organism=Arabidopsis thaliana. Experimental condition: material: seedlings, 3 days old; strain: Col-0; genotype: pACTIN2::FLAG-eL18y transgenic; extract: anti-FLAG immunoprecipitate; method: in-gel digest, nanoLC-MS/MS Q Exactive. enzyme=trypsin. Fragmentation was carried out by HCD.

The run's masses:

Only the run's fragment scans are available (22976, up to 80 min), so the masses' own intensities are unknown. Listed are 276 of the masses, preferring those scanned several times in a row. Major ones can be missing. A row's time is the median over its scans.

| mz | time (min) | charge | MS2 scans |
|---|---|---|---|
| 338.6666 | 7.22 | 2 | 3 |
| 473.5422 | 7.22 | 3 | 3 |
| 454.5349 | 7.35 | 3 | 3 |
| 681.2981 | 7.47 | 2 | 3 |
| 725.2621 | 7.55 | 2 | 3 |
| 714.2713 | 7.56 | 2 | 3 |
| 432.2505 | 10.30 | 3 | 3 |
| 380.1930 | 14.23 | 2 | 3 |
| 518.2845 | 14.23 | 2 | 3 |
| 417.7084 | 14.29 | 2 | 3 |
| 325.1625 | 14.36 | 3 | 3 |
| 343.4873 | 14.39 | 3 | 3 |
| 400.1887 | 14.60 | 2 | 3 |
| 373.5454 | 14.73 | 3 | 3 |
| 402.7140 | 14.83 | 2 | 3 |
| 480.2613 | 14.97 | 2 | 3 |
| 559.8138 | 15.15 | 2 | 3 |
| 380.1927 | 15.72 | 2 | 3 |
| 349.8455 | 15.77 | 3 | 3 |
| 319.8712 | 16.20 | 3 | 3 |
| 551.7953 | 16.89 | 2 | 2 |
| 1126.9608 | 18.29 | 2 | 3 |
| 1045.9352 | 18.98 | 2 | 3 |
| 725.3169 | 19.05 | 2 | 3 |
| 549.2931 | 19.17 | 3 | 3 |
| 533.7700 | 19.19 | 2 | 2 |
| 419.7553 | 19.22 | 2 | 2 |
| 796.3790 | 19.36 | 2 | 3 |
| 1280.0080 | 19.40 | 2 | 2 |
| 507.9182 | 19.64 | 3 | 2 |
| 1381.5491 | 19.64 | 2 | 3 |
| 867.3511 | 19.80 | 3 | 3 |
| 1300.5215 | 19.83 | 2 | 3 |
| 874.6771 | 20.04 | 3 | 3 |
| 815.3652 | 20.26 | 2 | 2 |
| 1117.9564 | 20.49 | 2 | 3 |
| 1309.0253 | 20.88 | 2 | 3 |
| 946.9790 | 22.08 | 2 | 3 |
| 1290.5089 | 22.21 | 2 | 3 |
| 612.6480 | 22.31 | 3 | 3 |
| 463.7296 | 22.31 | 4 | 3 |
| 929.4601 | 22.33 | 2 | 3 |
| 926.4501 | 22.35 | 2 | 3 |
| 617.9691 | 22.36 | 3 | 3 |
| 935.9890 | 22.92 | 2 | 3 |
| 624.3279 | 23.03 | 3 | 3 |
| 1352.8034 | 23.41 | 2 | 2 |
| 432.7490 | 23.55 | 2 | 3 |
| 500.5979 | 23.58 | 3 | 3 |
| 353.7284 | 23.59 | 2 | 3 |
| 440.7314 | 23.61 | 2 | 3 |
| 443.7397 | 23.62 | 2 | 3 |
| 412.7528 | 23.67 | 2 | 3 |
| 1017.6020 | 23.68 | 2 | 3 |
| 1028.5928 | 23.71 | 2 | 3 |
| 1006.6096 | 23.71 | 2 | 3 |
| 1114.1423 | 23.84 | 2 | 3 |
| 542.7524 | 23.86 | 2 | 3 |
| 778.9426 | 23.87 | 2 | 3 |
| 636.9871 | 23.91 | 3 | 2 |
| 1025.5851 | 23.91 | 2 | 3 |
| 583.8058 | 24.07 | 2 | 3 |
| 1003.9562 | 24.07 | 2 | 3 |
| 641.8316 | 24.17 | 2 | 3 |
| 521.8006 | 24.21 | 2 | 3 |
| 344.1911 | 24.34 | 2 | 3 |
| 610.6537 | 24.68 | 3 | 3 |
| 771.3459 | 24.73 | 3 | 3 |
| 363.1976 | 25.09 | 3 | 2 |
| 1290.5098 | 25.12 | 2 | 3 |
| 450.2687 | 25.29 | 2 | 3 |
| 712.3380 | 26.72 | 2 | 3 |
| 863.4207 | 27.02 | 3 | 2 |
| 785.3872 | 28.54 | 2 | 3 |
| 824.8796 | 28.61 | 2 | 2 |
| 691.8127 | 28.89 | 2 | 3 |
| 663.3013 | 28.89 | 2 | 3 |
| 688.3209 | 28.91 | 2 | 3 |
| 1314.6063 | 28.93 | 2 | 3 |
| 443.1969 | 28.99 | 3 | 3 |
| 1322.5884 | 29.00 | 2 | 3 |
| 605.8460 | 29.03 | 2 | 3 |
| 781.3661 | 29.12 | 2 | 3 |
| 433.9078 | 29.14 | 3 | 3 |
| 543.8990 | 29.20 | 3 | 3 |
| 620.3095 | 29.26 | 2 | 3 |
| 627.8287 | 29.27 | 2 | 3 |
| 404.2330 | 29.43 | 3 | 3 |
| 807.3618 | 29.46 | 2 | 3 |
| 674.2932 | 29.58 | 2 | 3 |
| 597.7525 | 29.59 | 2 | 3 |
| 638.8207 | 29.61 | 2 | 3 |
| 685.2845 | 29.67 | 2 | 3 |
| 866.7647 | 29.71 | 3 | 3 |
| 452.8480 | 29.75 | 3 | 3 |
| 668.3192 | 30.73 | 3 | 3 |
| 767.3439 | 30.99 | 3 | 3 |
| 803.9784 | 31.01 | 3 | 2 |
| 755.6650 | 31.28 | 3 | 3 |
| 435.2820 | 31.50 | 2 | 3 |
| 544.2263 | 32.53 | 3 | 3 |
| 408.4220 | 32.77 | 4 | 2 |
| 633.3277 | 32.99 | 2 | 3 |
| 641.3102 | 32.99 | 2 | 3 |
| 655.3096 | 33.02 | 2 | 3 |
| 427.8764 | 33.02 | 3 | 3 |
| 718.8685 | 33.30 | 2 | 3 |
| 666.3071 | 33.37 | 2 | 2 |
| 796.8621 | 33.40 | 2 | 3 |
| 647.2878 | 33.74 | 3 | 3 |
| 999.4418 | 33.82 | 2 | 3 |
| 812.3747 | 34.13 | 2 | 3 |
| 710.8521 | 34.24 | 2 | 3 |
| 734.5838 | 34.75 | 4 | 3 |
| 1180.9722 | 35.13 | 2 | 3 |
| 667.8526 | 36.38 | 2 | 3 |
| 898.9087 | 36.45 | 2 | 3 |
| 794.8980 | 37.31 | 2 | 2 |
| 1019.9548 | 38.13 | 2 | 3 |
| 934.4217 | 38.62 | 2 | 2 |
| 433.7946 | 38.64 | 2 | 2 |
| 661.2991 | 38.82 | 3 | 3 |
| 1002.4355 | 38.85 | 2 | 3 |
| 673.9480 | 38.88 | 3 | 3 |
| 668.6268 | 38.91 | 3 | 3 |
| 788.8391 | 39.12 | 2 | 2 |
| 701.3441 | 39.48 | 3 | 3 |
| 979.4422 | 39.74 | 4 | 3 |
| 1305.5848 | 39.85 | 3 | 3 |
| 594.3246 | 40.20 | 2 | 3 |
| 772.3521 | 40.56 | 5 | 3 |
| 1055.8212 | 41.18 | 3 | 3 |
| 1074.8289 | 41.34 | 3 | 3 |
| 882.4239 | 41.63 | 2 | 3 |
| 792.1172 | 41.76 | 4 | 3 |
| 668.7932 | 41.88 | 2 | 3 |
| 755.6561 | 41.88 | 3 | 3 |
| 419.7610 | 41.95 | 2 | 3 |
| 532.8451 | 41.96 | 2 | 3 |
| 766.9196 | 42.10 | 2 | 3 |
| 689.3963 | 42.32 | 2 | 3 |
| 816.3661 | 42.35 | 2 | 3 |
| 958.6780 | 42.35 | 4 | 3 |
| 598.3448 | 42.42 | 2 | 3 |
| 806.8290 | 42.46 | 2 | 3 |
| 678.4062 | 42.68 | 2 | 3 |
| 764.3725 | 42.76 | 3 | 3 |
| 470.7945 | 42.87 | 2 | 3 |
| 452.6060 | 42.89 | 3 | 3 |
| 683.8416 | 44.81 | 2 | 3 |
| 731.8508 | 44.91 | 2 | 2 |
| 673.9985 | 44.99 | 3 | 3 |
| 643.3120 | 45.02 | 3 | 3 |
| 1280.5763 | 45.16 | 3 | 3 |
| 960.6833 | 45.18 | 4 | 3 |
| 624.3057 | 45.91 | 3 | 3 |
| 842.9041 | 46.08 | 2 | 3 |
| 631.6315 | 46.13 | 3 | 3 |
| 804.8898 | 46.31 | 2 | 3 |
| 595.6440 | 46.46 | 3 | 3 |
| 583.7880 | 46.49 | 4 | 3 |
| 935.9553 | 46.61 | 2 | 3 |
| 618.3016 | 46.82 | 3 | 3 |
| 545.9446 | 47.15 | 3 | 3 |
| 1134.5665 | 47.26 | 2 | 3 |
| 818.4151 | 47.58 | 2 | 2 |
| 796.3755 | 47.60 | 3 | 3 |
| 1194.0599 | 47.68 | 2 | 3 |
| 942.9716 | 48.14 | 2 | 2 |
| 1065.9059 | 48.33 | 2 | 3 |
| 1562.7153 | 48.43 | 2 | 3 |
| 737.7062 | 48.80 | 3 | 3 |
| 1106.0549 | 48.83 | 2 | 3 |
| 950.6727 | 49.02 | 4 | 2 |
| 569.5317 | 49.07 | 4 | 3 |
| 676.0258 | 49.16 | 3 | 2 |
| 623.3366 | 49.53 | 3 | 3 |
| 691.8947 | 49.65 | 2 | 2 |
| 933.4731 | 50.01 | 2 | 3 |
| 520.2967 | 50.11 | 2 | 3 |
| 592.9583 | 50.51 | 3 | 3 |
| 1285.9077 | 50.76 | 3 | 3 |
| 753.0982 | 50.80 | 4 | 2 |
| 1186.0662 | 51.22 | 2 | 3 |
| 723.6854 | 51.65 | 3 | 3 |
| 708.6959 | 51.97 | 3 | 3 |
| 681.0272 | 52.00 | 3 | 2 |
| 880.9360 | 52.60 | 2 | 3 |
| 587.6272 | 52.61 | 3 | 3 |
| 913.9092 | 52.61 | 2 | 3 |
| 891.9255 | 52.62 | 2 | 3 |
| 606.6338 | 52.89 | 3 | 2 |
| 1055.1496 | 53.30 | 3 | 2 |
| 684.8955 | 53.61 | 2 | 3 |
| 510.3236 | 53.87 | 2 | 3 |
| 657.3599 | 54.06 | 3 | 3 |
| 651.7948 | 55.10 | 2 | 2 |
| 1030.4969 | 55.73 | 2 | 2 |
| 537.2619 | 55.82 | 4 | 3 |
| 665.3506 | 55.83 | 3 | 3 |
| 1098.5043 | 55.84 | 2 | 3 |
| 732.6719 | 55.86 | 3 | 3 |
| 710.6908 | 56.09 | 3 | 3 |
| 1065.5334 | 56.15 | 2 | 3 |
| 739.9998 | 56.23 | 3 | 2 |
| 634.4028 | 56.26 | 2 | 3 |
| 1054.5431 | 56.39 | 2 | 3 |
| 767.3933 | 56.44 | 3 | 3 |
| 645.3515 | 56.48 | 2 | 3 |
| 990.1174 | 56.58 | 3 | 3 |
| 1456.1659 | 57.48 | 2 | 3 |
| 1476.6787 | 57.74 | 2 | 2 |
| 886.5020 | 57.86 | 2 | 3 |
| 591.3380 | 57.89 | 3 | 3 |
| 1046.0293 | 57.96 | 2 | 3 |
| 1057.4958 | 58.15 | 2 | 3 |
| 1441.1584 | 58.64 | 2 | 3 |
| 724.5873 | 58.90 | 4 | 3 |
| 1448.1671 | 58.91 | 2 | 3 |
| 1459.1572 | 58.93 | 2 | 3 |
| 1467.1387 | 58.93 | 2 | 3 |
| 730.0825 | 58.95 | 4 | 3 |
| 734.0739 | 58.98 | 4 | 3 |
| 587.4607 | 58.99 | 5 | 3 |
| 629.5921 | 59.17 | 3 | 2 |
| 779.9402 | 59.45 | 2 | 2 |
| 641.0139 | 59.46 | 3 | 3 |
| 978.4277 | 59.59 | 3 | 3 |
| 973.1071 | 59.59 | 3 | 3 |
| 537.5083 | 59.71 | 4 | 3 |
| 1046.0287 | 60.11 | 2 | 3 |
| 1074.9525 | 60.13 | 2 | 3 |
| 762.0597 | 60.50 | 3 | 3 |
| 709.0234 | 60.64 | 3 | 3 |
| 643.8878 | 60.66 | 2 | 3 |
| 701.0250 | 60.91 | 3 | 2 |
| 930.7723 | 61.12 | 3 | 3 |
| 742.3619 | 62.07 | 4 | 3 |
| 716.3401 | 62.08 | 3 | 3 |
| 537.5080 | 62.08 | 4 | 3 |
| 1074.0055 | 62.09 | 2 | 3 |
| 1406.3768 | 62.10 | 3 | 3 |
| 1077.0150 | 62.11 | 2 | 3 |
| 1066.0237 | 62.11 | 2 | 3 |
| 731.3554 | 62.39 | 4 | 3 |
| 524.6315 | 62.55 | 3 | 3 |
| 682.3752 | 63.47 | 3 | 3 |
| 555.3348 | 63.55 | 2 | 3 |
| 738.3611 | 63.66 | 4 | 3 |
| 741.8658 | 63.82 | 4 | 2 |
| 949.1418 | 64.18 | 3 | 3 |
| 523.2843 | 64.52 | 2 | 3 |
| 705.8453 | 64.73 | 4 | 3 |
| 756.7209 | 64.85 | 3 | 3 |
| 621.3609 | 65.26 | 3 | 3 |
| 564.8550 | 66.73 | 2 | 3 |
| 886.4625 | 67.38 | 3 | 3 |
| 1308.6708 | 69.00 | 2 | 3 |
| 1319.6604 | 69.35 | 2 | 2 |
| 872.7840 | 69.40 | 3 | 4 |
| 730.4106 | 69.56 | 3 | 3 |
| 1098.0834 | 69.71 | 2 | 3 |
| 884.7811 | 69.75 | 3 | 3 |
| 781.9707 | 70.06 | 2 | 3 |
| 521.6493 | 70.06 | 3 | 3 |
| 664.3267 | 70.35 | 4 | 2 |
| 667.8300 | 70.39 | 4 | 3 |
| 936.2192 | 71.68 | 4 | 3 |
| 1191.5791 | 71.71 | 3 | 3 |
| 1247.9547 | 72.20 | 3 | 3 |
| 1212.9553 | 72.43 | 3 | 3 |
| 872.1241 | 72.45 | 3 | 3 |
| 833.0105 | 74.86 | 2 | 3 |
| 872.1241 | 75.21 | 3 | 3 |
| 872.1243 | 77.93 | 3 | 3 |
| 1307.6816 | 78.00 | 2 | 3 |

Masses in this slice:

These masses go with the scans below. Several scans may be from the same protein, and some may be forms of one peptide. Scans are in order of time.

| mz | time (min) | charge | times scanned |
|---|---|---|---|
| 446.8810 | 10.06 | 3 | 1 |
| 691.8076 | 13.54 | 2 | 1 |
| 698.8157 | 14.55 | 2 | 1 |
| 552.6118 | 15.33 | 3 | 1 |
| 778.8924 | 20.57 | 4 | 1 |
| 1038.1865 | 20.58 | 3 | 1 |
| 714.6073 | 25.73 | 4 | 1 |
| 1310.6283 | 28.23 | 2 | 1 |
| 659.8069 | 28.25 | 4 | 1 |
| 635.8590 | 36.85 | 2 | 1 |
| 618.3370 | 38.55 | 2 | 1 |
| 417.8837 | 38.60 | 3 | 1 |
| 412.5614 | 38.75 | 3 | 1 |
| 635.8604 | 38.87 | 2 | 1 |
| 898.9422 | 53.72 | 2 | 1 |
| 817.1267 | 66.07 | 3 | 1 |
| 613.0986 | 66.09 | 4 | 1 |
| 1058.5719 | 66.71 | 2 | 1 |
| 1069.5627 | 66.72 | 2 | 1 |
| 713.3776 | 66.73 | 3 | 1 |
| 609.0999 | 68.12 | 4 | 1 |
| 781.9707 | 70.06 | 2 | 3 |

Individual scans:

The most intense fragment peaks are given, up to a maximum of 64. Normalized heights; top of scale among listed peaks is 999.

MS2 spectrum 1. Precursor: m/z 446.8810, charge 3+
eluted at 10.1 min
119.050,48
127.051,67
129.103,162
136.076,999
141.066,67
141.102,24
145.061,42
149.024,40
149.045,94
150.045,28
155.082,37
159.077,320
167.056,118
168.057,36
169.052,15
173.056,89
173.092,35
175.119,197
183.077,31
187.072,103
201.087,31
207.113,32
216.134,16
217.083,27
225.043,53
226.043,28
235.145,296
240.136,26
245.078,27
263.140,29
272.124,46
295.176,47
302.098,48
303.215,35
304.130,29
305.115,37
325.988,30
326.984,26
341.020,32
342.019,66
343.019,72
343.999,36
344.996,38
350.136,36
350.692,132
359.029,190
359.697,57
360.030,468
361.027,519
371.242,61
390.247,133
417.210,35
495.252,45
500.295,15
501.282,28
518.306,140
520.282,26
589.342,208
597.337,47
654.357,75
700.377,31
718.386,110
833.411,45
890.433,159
Best hit: DAYVGDEAQSKR
How sure: very high
Lower-ranked matches: n/a
Source protein: Actin-7 (ACT7, P53492) (or a close relative)
Ions assigned: y1+ at 175.119, y2+ at 303.215, y3+ at 390.247, y4+ at 518.306, y5+ at 589.342, y5++ at 295.176, y6+ at 718.386, y6++ at 359.697, y7+ at 833.411, y7++ at 417.210, y8+ at 890.433, y9++ at 495.252, b2+ at 187.072, b3+ at 350.136, y4-H2O+ at 500.295, y4-NH3+ at 501.282, y6-H2O+ at 700.377, y6-H2O++ at 350.692, a2+ at 159.077, int GD-CO at 145.061, int GD at 173.056, int EA-CO at 173.092, int EA-H2O at 183.077, int EA at 201.087, int SK at 216.134, int DE-CO at 217.083, int YV-CO at 235.145, int DE at 245.078, int YV at 263.140, int VGD at 272.124, int GDE at 302.098, immonium Y at 136.076

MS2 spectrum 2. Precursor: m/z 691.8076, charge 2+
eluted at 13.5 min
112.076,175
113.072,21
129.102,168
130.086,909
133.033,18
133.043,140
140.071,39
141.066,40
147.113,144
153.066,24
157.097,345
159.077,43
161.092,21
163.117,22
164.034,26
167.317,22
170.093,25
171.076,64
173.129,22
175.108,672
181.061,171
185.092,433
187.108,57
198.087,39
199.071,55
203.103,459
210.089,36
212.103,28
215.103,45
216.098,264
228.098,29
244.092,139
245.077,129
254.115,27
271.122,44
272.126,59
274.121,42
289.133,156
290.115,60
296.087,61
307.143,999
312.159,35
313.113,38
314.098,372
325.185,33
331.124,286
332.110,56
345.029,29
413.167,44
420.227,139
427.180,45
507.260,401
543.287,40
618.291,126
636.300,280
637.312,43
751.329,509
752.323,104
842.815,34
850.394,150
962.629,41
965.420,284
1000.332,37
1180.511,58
Best hit: TTSQDVDESIC[Carbamidomethyl]K
How sure: very high
Lower-ranked matches: n/a
Source protein: Small ribosomal subunit protein uS15y (RPS13B, P59224)
Ions assigned: y1+ at 147.113, y2+ at 307.143, y3+ at 420.227, y4+ at 507.260, y5+ at 636.300, y6+ at 751.329, y7+ at 850.394, y8+ at 965.420, y10+ at 1180.511, b2+ at 203.103, y1-H2O+ at 129.102, y1-NH3+ at 130.086, y2-H2O+ at 289.133, y2-NH3+ at 290.115, y5-H2O+ at 618.291, b2-H2O+ at 185.092, b3-H2O+ at 272.126, a2+ at 175.108, int DV-CO at 187.108, int SQ-H2O at 198.087, int DV at 215.103, int SQ at 216.098, int QD at 244.092, int DE at 245.077, int IC[Carbamidomethyl] at 274.121, int SQD-H2O at 313.113, int DES-H2O at 314.098, int SQD at 331.124, int DES at 332.110, immonium C(cam) at 133.043

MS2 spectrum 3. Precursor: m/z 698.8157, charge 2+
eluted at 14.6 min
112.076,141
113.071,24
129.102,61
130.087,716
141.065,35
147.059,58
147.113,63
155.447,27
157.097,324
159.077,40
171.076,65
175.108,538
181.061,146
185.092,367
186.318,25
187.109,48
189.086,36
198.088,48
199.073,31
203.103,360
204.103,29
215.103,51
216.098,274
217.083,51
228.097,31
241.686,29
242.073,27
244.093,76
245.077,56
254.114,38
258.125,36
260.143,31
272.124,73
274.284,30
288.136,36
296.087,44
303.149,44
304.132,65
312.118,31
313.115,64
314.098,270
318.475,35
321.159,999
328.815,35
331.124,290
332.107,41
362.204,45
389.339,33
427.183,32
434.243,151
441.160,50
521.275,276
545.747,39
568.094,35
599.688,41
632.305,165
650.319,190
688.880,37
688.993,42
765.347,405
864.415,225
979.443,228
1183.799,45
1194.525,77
Compared with scan 2, this peptide measures about 14.02 Da heavier. Recurring here: that scan's b2+ and y1+. Moved by the same mass: that scan's y2+ to 321.159, y3+ to 434.243, y4+ to 521.275, y5+ to 650.319, y6+ to 765.347.
Best hit: TTSQDVDESIC[Propionamide]K
How sure: high
Lower-ranked matches: n/a
Source protein: Small ribosomal subunit protein uS15y (RPS13B, P59224)
Ions assigned: y1+ at 147.113, y2+ at 321.159, y3+ at 434.243, y4+ at 521.275, y5+ at 650.319, y6+ at 765.347, y7+ at 864.415, y8+ at 979.443, y10+ at 1194.525, b2+ at 203.103, y1-H2O+ at 129.102, y1-NH3+ at 130.087, y2-H2O+ at 303.149, y2-NH3+ at 304.132, y5-H2O+ at 632.305, b2-H2O+ at 185.092, b3-H2O+ at 272.124, a2+ at 175.108, int TS-H2O at 171.076, int DV-CO at 187.109, int TS at 189.086, int SQ-H2O at 198.088, int ES-H2O at 199.073, int DV at 215.103, int SQ at 216.098, int ES at 217.083, int QD at 244.093, int DE at 245.077, int IC[Propionamide]-CO at 260.143, int IC[Propionamide] at 288.136, int SQD-H2O at 313.115, int DES-H2O at 314.098, int SQD at 331.124, int DES at 332.107

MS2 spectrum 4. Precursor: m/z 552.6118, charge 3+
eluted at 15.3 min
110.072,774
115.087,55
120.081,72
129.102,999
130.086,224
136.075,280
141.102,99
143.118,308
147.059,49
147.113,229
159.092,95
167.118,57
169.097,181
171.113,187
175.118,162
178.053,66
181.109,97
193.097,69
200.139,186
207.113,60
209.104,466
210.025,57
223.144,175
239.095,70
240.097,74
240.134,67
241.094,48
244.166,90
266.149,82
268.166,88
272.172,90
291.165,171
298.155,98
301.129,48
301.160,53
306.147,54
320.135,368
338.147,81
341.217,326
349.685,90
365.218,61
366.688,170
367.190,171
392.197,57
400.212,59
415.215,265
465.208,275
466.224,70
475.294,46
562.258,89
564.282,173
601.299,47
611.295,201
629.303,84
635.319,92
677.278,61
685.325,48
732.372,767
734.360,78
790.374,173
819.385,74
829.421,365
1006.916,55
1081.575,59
Best hit: HAEKYPTPPAVC[Propionamide]SGK
How sure: high
Lower-ranked matches: n/a
Source protein: Catalase-2 (CAT2, P25819)
Ions assigned: y1+ at 147.113, y3+ at 291.165, y4+ at 465.208, y5+ at 564.282, y6+ at 635.319, y7+ at 732.372, y7++ at 366.688, y8+ at 829.421, y8++ at 415.215, b2+ at 209.104, b3+ at 338.147, b5+ at 629.303, y1-H2O+ at 129.102, y1-NH3+ at 130.086, b3-H2O+ at 320.135, b5-H2O+ at 611.295, b5-H2O++ at 306.147, a2+ at 181.109, int PA-CO at 141.102, int AV-CO at 143.118, int PA at 169.097, int AV at 171.113, int PPA at 266.149, int PAV at 268.166, int PPAV at 365.218, immonium H at 110.072, immonium Y at 136.075

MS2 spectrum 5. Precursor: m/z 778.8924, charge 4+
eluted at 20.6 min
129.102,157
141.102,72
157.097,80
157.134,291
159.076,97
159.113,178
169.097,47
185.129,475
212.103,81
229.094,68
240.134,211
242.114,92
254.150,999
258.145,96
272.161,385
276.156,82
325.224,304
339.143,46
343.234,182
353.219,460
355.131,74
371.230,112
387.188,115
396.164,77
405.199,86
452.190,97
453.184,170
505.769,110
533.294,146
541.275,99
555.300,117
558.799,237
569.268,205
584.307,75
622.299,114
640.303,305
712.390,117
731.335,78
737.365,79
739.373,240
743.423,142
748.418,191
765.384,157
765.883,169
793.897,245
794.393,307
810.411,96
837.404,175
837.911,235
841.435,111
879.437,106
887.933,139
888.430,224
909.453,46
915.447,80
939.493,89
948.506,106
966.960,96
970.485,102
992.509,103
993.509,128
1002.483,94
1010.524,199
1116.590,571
Best hit: LASVPSGGGGGVAVASATSGGGGGGGAPAAESKKEEK
How sure: high
Lower-ranked matches: n/a
Source protein: hypothetical protein (AT9943_LOCUS7855, A0A5S9X1S0)
Ions assigned: y2+ at 276.156, y3+ at 405.199, y4+ at 533.294, y6+ at 748.418, y8+ at 948.506, y10+ at 1116.590, y10++ at 558.799, y17++ at 765.384, y18++ at 793.897, y19++ at 837.404, y20++ at 887.933, y22++ at 966.960, y23++ at 1002.483, b2+ at 185.129, b3+ at 272.161, b4+ at 371.230, b12+ at 939.493, b13+ at 1010.524, y1-H2O+ at 129.102, y2-H2O+ at 258.145, y3-H2O+ at 387.188, b3-H2O+ at 254.150, b4-H2O+ at 353.219, b13-H2O+ at 992.509, a2+ at 157.134, a4+ at 343.234, int AP-CO at 141.102, int GV at 157.097, int AS at 159.076, int AP at 169.097, int GGGG at 229.094, int APA at 240.134, int PSG at 242.114, int PAAESK at 584.307, y17++ isotope at 765.883, y18++ isotope at 794.393, y19++ isotope at 837.911, y20++ isotope at 888.430, b13-H2O+ isotope at 993.509

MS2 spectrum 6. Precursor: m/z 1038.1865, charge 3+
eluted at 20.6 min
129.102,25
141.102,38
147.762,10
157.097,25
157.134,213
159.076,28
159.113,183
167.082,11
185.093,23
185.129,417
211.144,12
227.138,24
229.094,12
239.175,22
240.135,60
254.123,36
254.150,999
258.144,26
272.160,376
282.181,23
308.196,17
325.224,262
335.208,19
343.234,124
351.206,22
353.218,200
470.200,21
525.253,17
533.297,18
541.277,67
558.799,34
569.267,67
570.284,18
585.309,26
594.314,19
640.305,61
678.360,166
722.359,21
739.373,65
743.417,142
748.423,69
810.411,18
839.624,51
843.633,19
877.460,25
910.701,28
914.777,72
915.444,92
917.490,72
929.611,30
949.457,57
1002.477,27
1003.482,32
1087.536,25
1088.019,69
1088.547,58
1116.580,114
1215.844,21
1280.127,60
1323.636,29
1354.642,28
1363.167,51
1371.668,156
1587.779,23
The same neutral mass as scan 5, in a different charge state and at about the same time. Shared peaks include that scan's b2+, b3+, y4+, y6+, y10+, y10++ and y23++.
Best hit: LASVPSGGGGGVAVASATSGGGGGGGAPAAESKKEEK
How sure: high
Lower-ranked matches: n/a
Source protein: hypothetical protein (AT9943_LOCUS7855, A0A5S9X1S0)
Ions assigned: y4+ at 533.297, y6+ at 748.423, y7+ at 877.460, y10+ at 1116.580, y10++ at 558.799, y11++ at 594.314, y23++ at 1002.477, y25++ at 1087.536, y33++ at 1371.668, b2+ at 185.129, b3+ at 272.160, y1-H2O+ at 129.102, y2-H2O+ at 258.144, y11-H2O++ at 585.309, y33-NH3++ at 1363.167, b3-H2O+ at 254.150, b4-H2O+ at 353.218, a2+ at 157.134, int GV at 157.097, int AS at 159.076, int PS-H2O at 167.082, int PS at 185.093, int GGGG at 229.094, int APA at 240.135

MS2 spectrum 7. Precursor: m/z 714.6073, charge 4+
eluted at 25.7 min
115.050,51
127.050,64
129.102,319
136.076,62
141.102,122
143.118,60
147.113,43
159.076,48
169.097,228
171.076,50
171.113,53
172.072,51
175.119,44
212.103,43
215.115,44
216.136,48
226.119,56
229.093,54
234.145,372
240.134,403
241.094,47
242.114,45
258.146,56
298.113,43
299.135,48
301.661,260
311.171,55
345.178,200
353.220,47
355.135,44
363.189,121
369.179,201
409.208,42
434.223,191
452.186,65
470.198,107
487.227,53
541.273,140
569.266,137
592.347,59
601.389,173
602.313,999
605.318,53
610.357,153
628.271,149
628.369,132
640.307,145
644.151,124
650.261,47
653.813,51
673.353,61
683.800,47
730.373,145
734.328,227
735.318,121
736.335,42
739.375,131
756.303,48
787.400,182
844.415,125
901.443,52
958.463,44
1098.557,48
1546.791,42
Best hit: EKLASVPSGGGGGVAVASATSGGGGGGGAPAAESK
How sure: high
Lower-ranked matches: n/a
Source protein: hypothetical protein (AT9943_LOCUS7855, A0A5S9X1S0)
Ions assigned: y1+ at 147.113, y2+ at 234.145, y3+ at 363.189, y4+ at 434.223, y6+ at 602.313, y6++ at 301.661, y7+ at 673.353, y8+ at 730.373, y9+ at 787.400, y10+ at 844.415, y11+ at 901.443, y12+ at 958.463, b2+ at 258.146, b6+ at 628.369, y1-H2O+ at 129.102, y2-H2O+ at 216.136, y3-H2O+ at 345.178, y19-H2O++ at 736.335, b2-H2O+ at 240.134, b3-H2O+ at 353.220, b6-H2O+ at 610.357, int GG at 115.050, int AP-CO at 141.102, int VA-CO at 143.118, int AS at 159.076, int AP at 169.097, int VA at 171.113, int GGG at 172.072, int GAP at 226.119, int GGGG at 229.093, int PSG at 242.114, int PSGG at 299.135, int APAA at 311.171, int PAAE at 369.179

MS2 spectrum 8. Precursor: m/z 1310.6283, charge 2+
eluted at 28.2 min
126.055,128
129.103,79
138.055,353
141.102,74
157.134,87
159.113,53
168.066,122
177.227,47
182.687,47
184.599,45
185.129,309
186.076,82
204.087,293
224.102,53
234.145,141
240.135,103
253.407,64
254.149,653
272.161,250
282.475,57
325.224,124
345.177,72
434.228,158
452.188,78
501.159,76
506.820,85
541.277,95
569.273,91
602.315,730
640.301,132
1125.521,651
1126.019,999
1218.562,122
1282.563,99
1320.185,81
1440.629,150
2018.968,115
Best hit: no confident match

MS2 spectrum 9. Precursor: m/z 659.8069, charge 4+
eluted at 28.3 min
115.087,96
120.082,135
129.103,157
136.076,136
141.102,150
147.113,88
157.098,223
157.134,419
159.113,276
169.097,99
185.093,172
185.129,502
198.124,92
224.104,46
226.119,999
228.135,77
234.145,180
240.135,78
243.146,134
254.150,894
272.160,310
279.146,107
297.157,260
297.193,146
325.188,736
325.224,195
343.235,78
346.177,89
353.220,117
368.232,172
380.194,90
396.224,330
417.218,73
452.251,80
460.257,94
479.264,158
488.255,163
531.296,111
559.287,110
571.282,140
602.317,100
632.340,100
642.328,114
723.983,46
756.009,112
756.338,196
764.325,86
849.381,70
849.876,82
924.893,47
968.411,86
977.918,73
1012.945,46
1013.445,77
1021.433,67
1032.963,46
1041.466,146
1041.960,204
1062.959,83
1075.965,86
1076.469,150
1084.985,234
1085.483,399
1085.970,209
Best hit: LASVPSGGGGGVAVASATSGGGGGGGAPAAESK, carrying a calcium ion in place of two protons (+37.947 Da) at an undetermined site
How sure: low
Lower-ranked matches: n/a
Source protein: hypothetical protein (AT9943_LOCUS7855, A0A5S9X1S0), if the peptide is right
Ions assigned: y1+ at 147.113, y2+ at 234.145, y19++ at 764.325, y21++ at 849.381, y26++ at 1012.945, y27++ at 1041.466, y28++ at 1084.985, b2+ at 185.129, b3+ at 272.160, y1-H2O+ at 129.103, y27-NH3++ at 1032.963, y28-H2O++ at 1075.965, y28-NH3++ at 1076.469, b3-H2O+ at 254.150, b4-H2O+ at 353.220, a2+ at 157.134, int GAP at 226.119, int GVA at 228.135, int APA at 240.135, int GAPA at 297.157, y21++ isotope at 849.876, y26++ isotope at 1013.445, y27++ isotope at 1041.960, y28++ isotope at 1085.483

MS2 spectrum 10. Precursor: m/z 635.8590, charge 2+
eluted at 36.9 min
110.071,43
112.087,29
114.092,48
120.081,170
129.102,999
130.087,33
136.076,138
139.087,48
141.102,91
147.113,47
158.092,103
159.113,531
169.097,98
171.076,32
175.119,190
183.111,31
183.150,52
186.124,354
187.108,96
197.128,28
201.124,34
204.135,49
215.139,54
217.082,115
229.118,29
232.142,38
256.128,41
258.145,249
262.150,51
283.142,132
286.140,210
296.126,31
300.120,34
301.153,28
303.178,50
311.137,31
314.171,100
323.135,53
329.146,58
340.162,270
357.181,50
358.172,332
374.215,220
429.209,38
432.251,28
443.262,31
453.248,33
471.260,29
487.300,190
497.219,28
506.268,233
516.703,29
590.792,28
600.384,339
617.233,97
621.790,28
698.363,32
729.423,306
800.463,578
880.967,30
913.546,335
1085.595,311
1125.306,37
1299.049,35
Best hit: GKD[Carbamidomethyl]LAELIAAGR
How sure: high
Lower-ranked matches: n/a
Source protein: hypothetical protein (AT9943_LOCUS7855, A0A5S9X1S0) (or a close relative)
Ions assigned: y1+ at 175.119, y2+ at 232.142, y3+ at 303.178, y4+ at 374.215, y5+ at 487.300, y6+ at 600.384, y7+ at 729.423, y8+ at 800.463, y9+ at 913.546, y10+ at 1085.595, b2+ at 186.124, b3+ at 358.172, b4+ at 471.260, y1-NH3+ at 158.092, b2-NH3+ at 169.097, b3-H2O+ at 340.162, b4-H2O+ at 453.248, a4+ at 443.262, int D[Carbamidomethyl]L-CO at 258.145, int D[Carbamidomethyl]L at 286.140, int KD[Carbamidomethyl] at 301.153, int LAE at 314.171, immonium R-NH3 at 112.087

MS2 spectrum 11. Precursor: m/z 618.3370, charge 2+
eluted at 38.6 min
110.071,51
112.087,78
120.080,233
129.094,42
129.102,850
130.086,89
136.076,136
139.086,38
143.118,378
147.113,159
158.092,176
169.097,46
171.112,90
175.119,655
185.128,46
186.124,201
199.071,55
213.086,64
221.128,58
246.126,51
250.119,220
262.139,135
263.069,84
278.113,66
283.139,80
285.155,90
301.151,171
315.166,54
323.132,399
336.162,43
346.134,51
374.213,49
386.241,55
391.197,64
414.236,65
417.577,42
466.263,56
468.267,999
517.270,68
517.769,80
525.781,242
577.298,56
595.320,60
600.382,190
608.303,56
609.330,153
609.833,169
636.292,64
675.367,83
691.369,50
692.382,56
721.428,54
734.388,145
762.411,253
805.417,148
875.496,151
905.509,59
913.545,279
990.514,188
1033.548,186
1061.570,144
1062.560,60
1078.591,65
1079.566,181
Best hit: GKDLAELIAAGR + a sodium ion in place of a proton (+21.982 Da) (site open)
How sure: very low
Lower-ranked matches: n/a
Source protein: hypothetical protein (AT9943_LOCUS7855, A0A5S9X1S0) (or a close relative), if the peptide is right
Ions assigned: y1+ at 175.119, y4+ at 374.213, y6+ at 600.382, y9+ at 913.545, y10++ at 525.781, b2+ at 186.124, b3+ at 323.132, b6+ at 636.292, y1-NH3+ at 158.092, y10-NH3++ at 517.270, b2-NH3+ at 169.097, a6+ at 608.303, precursor-H2O++ at 609.330, immonium R-NH3 at 112.087, y10-NH3++ isotope at 517.769, precursor-H2O++ isotope at 609.833

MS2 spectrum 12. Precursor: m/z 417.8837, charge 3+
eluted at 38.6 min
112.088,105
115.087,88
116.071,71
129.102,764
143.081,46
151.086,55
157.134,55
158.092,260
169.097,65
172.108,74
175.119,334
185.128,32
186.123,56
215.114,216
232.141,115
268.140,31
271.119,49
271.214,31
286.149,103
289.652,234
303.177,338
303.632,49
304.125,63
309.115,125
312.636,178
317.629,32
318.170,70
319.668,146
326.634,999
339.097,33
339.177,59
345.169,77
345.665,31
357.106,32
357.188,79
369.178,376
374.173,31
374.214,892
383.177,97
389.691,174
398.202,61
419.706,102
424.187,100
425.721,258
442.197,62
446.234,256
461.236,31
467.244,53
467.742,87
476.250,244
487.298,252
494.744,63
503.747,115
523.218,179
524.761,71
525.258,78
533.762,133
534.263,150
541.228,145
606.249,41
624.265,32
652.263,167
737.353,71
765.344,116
Against scan 10, the neutral mass is about 19.07 Da lighter. Shared peaks include scan 10's b2+, y1+, y2+, y3+, y4+ and y5+.
Best hit: GKDLAELIAAGR + a calcium ion in place of two protons (+37.947 Da) (site open)
How sure: high
Lower-ranked matches: n/a
Source protein: hypothetical protein (AT9943_LOCUS7855, A0A5S9X1S0) (or a close relative)
Ions assigned: y1+ at 175.119, y2+ at 232.141, y3+ at 303.177, y4+ at 374.214, y5+ at 487.298, y8++ at 419.706, y9++ at 476.250, y10++ at 533.762, b2+ at 186.123, b6+ at 652.263, b6++ at 326.634, b7+ at 765.344, b7++ at 383.177, y1-NH3+ at 158.092, y2-NH3+ at 215.114, y3-NH3+ at 286.149, y4-NH3+ at 357.188, y9-H2O++ at 467.244, y10-H2O++ at 524.761, b2-NH3+ at 169.097, b6-H2O++ at 317.629, b7-H2O++ at 374.173, a6+ at 624.265, a7+ at 737.353, int AA-CO at 115.087, int AA at 143.081, int LA-CO at 157.134, int LA at 185.128, immonium R-NH3 at 112.088, y10++ isotope at 534.263

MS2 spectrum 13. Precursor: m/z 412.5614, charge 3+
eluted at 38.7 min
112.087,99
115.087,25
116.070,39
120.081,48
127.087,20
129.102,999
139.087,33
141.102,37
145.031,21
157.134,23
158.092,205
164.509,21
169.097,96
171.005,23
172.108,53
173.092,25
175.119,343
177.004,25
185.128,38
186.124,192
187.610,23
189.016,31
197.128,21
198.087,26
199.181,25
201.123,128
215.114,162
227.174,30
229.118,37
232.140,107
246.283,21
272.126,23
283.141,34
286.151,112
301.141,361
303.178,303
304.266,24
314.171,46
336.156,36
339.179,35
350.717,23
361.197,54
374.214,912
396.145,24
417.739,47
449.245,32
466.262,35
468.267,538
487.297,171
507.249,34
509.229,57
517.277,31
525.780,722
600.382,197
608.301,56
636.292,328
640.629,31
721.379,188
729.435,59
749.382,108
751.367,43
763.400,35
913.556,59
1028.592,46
Compared with scan 10, the neutral mass is about 35.04 Da lighter. The peaks in common include scan 10's y1+, y2+, y3+, y4+, y5+, y6+, y7+ and y9+.
Best hit: GKDLAELIAAGR, carrying a sodium ion in place of a proton (+21.982 Da) at an undetermined site
How sure: high
Lower-ranked matches: n/a
Source protein: hypothetical protein (AT9943_LOCUS7855, A0A5S9X1S0) (or a close relative)
Ions assigned: y1+ at 175.119, y2+ at 232.140, y3+ at 303.178, y4+ at 374.214, y4++ at 187.610, y5+ at 487.297, y6+ at 600.382, y7+ at 729.435, y9+ at 913.556, y10++ at 525.780, b2+ at 186.124, b5+ at 507.249, b6+ at 636.292, b7+ at 749.382, y1-NH3+ at 158.092, y2-NH3+ at 215.114, y3-NH3+ at 286.151, b2-NH3+ at 169.097, a6+ at 608.301, a7+ at 721.379, int LA-CO at 157.134, int LA at 185.128, int LI-CO at 199.181, int LI at 227.174, int LAE at 314.171, immonium R-NH3 at 112.087

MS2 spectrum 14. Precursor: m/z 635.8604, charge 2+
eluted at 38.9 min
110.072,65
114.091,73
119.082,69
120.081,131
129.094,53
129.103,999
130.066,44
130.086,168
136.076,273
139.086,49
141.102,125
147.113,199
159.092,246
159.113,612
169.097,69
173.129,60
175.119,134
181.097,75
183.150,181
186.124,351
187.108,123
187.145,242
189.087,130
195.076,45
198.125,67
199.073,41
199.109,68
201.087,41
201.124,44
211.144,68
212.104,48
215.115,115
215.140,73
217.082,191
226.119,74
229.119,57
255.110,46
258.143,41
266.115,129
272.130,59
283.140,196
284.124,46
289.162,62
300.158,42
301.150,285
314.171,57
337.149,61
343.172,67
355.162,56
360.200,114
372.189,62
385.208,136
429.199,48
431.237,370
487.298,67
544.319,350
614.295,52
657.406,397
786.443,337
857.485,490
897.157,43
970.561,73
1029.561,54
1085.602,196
Best hit: none found

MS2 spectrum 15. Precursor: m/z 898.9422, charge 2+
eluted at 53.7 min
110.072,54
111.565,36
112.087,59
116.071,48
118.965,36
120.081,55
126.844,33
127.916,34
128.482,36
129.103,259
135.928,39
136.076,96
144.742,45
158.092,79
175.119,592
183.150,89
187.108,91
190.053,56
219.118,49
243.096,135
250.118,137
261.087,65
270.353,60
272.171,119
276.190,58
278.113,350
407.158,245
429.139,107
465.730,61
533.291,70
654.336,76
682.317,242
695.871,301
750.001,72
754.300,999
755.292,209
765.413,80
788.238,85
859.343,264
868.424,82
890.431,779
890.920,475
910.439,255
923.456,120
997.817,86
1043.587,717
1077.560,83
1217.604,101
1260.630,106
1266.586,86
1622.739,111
Best hit: unknown

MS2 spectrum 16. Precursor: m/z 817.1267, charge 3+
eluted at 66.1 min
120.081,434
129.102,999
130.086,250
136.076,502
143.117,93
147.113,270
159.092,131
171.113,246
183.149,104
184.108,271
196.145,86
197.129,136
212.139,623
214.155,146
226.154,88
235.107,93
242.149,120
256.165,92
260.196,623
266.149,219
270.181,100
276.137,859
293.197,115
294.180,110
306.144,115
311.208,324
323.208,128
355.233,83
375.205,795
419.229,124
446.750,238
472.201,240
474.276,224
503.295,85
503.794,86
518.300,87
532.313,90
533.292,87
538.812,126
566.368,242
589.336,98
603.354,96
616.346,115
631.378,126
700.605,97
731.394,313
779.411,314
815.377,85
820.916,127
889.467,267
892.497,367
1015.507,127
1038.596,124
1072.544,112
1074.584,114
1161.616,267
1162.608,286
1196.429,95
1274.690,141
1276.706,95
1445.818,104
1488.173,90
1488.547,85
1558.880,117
Best hit: M[Oxidation]KVVAAYLLAVLSGKASPTSADIK
How sure: very high
Lower-ranked matches: n/a
Source protein: hypothetical protein (AT9943_LOCUS7855, A0A5S9X1S0)
Ions assigned: y1+ at 147.113, y2+ at 260.196, y5+ at 533.292, y7+ at 731.394, y9+ at 889.467, y11+ at 1074.584, y12+ at 1161.616, y13+ at 1274.690, b2+ at 276.137, b3+ at 375.205, b4+ at 474.276, b6+ at 616.346, b7+ at 779.411, b8+ at 892.497, b8++ at 446.750, b9++ at 503.295, b10++ at 538.812, y1-H2O+ at 129.102, y1-NH3+ at 130.086, b2-CH4SO+ at 212.139, b3-CH4SO+ at 311.208, int VA-CO at 143.117, int VA at 171.113, int AY at 235.107, int VAA at 242.149, int VVA at 270.181, int AAY at 306.144, int AAYL at 419.229, int PTSAD at 472.201, immonium Y at 136.076, b9++ isotope at 503.794

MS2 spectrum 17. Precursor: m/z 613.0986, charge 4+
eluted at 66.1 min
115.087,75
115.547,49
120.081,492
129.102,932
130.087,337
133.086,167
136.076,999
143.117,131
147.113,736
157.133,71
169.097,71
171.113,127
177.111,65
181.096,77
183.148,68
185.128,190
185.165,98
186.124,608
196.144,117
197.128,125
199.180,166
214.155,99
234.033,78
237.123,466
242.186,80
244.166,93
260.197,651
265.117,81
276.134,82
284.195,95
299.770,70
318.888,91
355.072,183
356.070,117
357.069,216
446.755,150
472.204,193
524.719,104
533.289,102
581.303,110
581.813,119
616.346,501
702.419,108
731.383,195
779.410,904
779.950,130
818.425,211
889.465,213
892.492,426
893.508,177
Same neutral mass as scan 16, in a different charge state and at about the same time. The peaks in common include scan 16's b7+, b8+, b8++, y1+, y2+, y5+, y7+ and y9+.
Best hit: M[Oxidation]KVVAAYLLAVLSGKASPTSADIK
How sure: high
Lower-ranked matches: n/a
Source protein: hypothetical protein (AT9943_LOCUS7855, A0A5S9X1S0)
Ions assigned: y1+ at 147.113, y2+ at 260.197, y5+ at 533.289, y7+ at 731.383, y8+ at 818.425, y9+ at 889.465, y12++ at 581.303, b2+ at 276.134, b6+ at 616.346, b7+ at 779.410, b8+ at 892.492, b8++ at 446.755, y1-H2O+ at 129.102, y1-NH3+ at 130.087, y2-H2O+ at 242.186, int VA-CO at 143.117, int LA-CO at 157.133, int VA at 171.113, int LA at 185.128, int GK at 186.124, int LAV at 284.195, int PTSAD at 472.204, immonium Y at 136.076

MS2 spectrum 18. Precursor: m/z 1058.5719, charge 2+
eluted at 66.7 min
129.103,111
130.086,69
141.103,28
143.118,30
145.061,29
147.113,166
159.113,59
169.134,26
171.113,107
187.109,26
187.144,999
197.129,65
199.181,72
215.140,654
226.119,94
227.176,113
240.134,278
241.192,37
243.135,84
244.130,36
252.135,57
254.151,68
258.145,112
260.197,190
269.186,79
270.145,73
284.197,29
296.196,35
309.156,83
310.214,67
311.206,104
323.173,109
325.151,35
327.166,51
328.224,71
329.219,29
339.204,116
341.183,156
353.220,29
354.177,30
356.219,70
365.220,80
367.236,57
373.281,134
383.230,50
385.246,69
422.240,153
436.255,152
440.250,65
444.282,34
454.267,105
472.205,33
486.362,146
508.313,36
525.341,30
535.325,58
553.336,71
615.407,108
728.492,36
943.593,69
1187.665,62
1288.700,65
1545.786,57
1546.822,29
Best hit: TILGSVGAETEDSQIELLLK
How sure: very high
Lower-ranked matches: n/a
Source protein: hypothetical protein (AT9943_LOCUS7855, A0A5S9X1S0)
Ions assigned: y1+ at 147.113, y2+ at 260.197, y3+ at 373.281, y4+ at 486.362, y5+ at 615.407, y6+ at 728.492, y11+ at 1288.700, b2+ at 215.140, b3+ at 328.224, b4+ at 385.246, y1-H2O+ at 129.103, y1-NH3+ at 130.086, b2-H2O+ at 197.129, b3-H2O+ at 310.214, b4-H2O+ at 367.236, b5-H2O+ at 454.267, b6-H2O+ at 553.336, a2+ at 187.144, int LG-CO at 143.118, int GS at 145.061, int SV-CO at 159.113, int LG at 171.113, int SV at 187.109, int IL-CO at 199.181, int GSV-H2O at 226.119, int IL at 227.176, int LGS-H2O at 240.134, int IE at 243.135, int GSV at 244.130, int LGS at 258.145, int ILG at 284.197, int IEL at 356.219

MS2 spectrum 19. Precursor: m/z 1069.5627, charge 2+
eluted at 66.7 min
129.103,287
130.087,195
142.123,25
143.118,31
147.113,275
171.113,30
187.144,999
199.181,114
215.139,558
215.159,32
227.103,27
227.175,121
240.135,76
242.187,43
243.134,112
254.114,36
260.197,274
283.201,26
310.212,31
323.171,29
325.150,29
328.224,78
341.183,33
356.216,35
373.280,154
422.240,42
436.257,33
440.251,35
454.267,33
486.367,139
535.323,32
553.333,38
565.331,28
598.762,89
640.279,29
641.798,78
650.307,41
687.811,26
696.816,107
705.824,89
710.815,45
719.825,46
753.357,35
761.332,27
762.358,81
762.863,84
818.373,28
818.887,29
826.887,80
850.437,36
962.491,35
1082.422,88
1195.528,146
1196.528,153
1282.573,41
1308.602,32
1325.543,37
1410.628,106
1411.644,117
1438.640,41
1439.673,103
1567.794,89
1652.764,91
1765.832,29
Compared with scan 18, this peptide measures about 21.98 Da heavier. The peaks in common include that scan's b2+, b3+, y1+, y2+, y3+ and y4+.
Best hit: TILGSVGAETEDSQIELLLK, carrying a sodium ion in place of a proton (+21.982 Da) at an undetermined site
How sure: high
Lower-ranked matches: n/a
Source protein: hypothetical protein (AT9943_LOCUS7855, A0A5S9X1S0)
Ions assigned: y1+ at 147.113, y2+ at 260.197, y3+ at 373.280, y4+ at 486.367, y14+ at 1567.794, y18++ at 962.491, b2+ at 215.139, b3+ at 328.224, b9+ at 850.437, b12+ at 1195.528, b13+ at 1282.573, b14+ at 1410.628, b16+ at 1652.764, b17+ at 1765.832, y1-H2O+ at 129.103, y1-NH3+ at 130.087, y2-H2O+ at 242.187, b3-H2O+ at 310.212, b5-H2O+ at 454.267, b6-H2O+ at 553.333, a2+ at 187.144, int LG-CO at 143.118, int LG at 171.113, int IL-CO at 199.181, int IL at 227.175, int IE at 243.134, int IEL at 356.216, b12+ isotope at 1196.528

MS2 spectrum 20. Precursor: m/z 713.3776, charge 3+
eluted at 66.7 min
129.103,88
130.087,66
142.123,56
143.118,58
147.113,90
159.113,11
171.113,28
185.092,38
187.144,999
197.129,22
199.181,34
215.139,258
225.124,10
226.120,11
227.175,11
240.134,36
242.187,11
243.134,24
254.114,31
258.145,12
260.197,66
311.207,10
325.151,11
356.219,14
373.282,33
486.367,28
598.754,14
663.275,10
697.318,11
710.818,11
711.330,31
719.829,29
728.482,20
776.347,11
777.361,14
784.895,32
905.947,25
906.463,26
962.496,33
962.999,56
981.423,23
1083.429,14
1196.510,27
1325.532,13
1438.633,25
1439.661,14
Best hit: TILGSVGAETEDSQIELLLK, carrying a sodium ion in place of a proton (+21.982 Da) at an undetermined site
How sure: low
Lower-ranked matches: n/a
Source protein: hypothetical protein (AT9943_LOCUS7855, A0A5S9X1S0), if the peptide is right
Ions assigned: y1+ at 147.113, y2+ at 260.197, y3+ at 373.282, y3++ at 187.144, y4+ at 486.367, y18++ at 962.496, b2+ at 215.139, y1-H2O+ at 129.103, y1-NH3+ at 130.087, y2-H2O+ at 242.187, b2-H2O+ at 197.129, int LG-CO at 143.118, int LG at 171.113, int IL-CO at 199.181, int IE-H2O at 225.124, int IL at 227.175, int LGS-H2O at 240.134, int IE at 243.134, int LGS at 258.145, int IEL at 356.219, y18++ isotope at 962.999

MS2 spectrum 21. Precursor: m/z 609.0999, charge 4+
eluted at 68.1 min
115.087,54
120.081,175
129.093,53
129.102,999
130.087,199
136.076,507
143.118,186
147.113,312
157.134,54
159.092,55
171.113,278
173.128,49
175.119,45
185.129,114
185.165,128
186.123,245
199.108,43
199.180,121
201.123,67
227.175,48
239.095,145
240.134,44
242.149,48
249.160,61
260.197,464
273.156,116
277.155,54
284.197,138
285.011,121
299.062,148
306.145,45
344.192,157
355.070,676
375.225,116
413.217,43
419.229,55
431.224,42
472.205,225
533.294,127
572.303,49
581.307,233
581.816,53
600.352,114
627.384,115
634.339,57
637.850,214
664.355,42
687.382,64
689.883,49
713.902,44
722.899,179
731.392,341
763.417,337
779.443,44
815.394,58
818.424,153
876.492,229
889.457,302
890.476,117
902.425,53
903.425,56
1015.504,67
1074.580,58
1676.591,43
Against scan 16, this peptide measures about 15.99 Da lighter. Shared peaks include scan 16's y1+, y2+, y5+, y7+, y9+ and y11+. Moved by the same mass: scan 16's b6+ to 600.352, b7+ to 763.417, b8+ to 876.492.
Best hit: MKVVAAYLLAVLSGKASPTSADIK
How sure: very high
Lower-ranked matches: n/a
Source protein: hypothetical protein (AT9943_LOCUS7855, A0A5S9X1S0)
Ions assigned: y1+ at 147.113, y2+ at 260.197, y3+ at 375.225, y5+ at 533.294, y6+ at 634.339, y7+ at 731.392, y8+ at 818.424, y9+ at 889.457, y11+ at 1074.580, y12++ at 581.307, y13++ at 637.850, y14++ at 687.382, y15++ at 722.899, y16++ at 779.443, b6+ at 600.352, b7+ at 763.417, b8+ at 876.492, y1-H2O+ at 129.102, y1-NH3+ at 130.087, y12-H2O++ at 572.303, y15-H2O++ at 713.902, int VA-CO at 143.118, int LA-CO at 157.134, int VA at 171.113, int LS-CO at 173.128, int LA at 185.129, int GK at 186.123, int PT at 199.108, int LL-CO at 199.180, int LS at 201.123, int LL at 227.175, int VAA at 242.149, int YL-CO at 249.160, int SGK at 273.156, int YL at 277.155, int LAV at 284.197, int AAY at 306.145, int SGKA at 344.192, int AAYL at 419.229, int PTSAD at 472.205, immonium Y at 136.076

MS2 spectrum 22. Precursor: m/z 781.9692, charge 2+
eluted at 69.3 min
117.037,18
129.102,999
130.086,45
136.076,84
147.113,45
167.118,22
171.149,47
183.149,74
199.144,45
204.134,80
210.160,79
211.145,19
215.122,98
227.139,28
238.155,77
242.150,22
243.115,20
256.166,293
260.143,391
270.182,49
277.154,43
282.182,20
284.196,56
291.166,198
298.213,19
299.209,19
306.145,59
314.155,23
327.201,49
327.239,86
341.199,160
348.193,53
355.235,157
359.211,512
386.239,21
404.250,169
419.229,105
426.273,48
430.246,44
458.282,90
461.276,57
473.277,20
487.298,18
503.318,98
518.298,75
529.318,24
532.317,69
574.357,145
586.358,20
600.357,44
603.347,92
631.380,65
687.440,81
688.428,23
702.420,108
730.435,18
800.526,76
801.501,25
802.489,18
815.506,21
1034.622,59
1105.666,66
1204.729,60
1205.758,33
Compared with scan 21, the neutral mass is about 870.45 Da lighter. Shared peaks include that scan's b6+ and y1+. Moved by the same mass: that scan's y11+ to 204.134 (y2+ here).
Best hit: MKVVAAYLLAVLSGK
How sure: very high
Lower-ranked matches: n/a
Source protein: hypothetical protein (AT9943_LOCUS7855, A0A5S9X1S0)
Ions assigned: y1+ at 147.113, y2+ at 204.134, y3+ at 291.166, y4+ at 404.250, y5+ at 503.318, y6+ at 574.357, y7+ at 687.440, y8+ at 800.526, y10+ at 1034.622, y11+ at 1105.666, y12+ at 1204.729, b2+ at 260.143, b3+ at 359.211, b4+ at 458.282, b5+ at 529.318, b6+ at 600.357, y1-H2O+ at 129.102, y1-NH3+ at 130.086, y4-H2O+ at 386.239, b2-NH3+ at 243.115, b3-H2O+ at 341.199, int VV-CO at 171.149, int VV at 199.144, int VAA at 242.150, int VVA at 270.182, int YL at 277.154, int LAV at 284.196, int LLA at 298.213, int AAY at 306.145, int KVV at 327.239, int AYL at 348.193, int AAYL at 419.229, int AYLL at 461.276, immonium Y at 136.076

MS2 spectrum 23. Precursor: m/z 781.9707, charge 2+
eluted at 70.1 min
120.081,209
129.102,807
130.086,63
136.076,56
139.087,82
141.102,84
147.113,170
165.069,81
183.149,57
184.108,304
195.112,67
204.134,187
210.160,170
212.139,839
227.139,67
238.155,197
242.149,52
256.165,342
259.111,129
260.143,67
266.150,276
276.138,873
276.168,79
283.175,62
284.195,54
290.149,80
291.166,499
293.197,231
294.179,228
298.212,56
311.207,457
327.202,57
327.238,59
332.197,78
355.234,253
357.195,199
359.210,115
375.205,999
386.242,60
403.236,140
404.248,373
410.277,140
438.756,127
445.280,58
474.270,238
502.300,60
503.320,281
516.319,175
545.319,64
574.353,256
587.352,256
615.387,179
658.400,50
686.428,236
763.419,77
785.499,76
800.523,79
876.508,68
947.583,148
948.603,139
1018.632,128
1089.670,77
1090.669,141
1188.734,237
Best hit: M[Oxidation]KVVAAFLLAVLSGK
How sure: very high
Lower-ranked matches: n/a
Source protein: hypothetical protein (AT9943_LOCUS7855, A0A5S9X1S0)
Ions assigned: y1+ at 147.113, y2+ at 204.134, y3+ at 291.166, y4+ at 404.248, y5+ at 503.320, y6+ at 574.353, y8+ at 800.523, y9+ at 947.583, y10+ at 1018.632, y11+ at 1089.670, y12+ at 1188.734, b2+ at 276.138, b3+ at 375.205, b4+ at 474.270, b5+ at 545.319, b7+ at 763.419, b8+ at 876.508, b8++ at 438.756, y1-H2O+ at 129.102, y1-NH3+ at 130.086, y4-H2O+ at 386.242, b2-CH4SO+ at 212.139, b2-NH3+ at 259.111, b3-CH4SO+ at 311.207, b3-H2O+ at 357.195, b4-CH4SO+ at 410.277, int VAA at 242.149, int LAV at 284.195, int AAF at 290.149, int LLA at 298.212, int KVV at 327.238, int AFL at 332.197, int AAFL at 403.236, int AFLL at 445.280, immonium F at 120.081

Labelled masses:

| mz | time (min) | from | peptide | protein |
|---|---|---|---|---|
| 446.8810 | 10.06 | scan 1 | DAYVGDEAQSKR | ACT7 (or a close relative) |
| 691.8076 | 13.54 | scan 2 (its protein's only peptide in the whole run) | TTSQDVDESIC[Carbamidomethyl]K | RPS13B (rests on one peptide) |
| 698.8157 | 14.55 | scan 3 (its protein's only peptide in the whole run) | TTSQDVDESIC[Propionamide]K | RPS13B (rests on one peptide) |
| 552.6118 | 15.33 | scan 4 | HAEKYPTPPAVC[Propionamide]SGK | CAT2 |
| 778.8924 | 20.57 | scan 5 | LASVPSGGGGGVAVASATSGGGGGGGAPAAESKKEEK | hypothetical protein (A0A5S9X1S0) |
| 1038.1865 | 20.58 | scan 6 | LASVPSGGGGGVAVASATSGGGGGGGAPAAESKKEEK | hypothetical protein (A0A5S9X1S0) |
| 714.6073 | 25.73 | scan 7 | EKLASVPSGGGGGVAVASATSGGGGGGGAPAAESK | hypothetical protein (A0A5S9X1S0) |
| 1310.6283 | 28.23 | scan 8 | unknown | - |
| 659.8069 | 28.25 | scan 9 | LASVPSGGGGGVAVASATSGGGGGGGAPAAESK, carrying a calcium ion in place of two protons (+37.947 Da) at an undetermined site (only a guess) | hypothetical protein (A0A5S9X1S0), if the peptide is right |
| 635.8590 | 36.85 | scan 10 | GKD[Carbamidomethyl]LAELIAAGR | hypothetical protein (A0A5S9X1S0) (or a close relative) |
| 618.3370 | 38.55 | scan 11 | GKDLAELIAAGR plus a sodium ion in place of a proton (+21.982 Da), site not determined (only a guess) | hypothetical protein (A0A5S9X1S0) (or a close relative), if the peptide is right |
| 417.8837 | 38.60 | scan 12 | GKDLAELIAAGR, carrying a calcium ion in place of two protons (+37.947 Da) at an undetermined site | hypothetical protein (A0A5S9X1S0) (or a close relative) |
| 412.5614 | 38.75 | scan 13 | GKDLAELIAAGR plus a sodium ion in place of a proton (+21.982 Da), site not determined | hypothetical protein (A0A5S9X1S0) (or a close relative) |
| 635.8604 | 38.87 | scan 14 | unknown | - |
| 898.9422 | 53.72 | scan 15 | unknown | - |
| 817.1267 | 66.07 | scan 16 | M[Oxidation]KVVAAYLLAVLSGKASPTSADIK | hypothetical protein (A0A5S9X1S0) |
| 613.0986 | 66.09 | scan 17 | M[Oxidation]KVVAAYLLAVLSGKASPTSADIK | hypothetical protein (A0A5S9X1S0) |
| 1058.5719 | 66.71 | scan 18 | TILGSVGAETEDSQIELLLK | hypothetical protein (A0A5S9X1S0) |
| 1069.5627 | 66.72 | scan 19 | TILGSVGAETEDSQIELLLK + a sodium ion in place of a proton (+21.982 Da) (site open) | hypothetical protein (A0A5S9X1S0) |
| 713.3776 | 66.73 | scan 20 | TILGSVGAETEDSQIELLLK, carrying a sodium ion in place of a proton (+21.982 Da) at an undetermined site (only a guess) | hypothetical protein (A0A5S9X1S0), if the peptide is right |
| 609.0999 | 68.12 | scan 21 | MKVVAAYLLAVLSGKASPTSADIK | hypothetical protein (A0A5S9X1S0) |
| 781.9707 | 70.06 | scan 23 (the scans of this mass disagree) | M[Oxidation]KVVAAFLLAVLSGK | hypothetical protein (A0A5S9X1S0) |

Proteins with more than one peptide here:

- Scans 5, 6, 7, 10, 12, 13, 16, 17, 18, 19, 21, 22 and 23: 7 peptides of hypothetical protein (AT9943_LOCUS7855, A0A5S9X1S0). These scans cover residues 1-44, 48-98 and 172-186 of its 286 residues. 1 of the peptides could also come from a close relative. Scans 9, 11 and 20 may belong here too.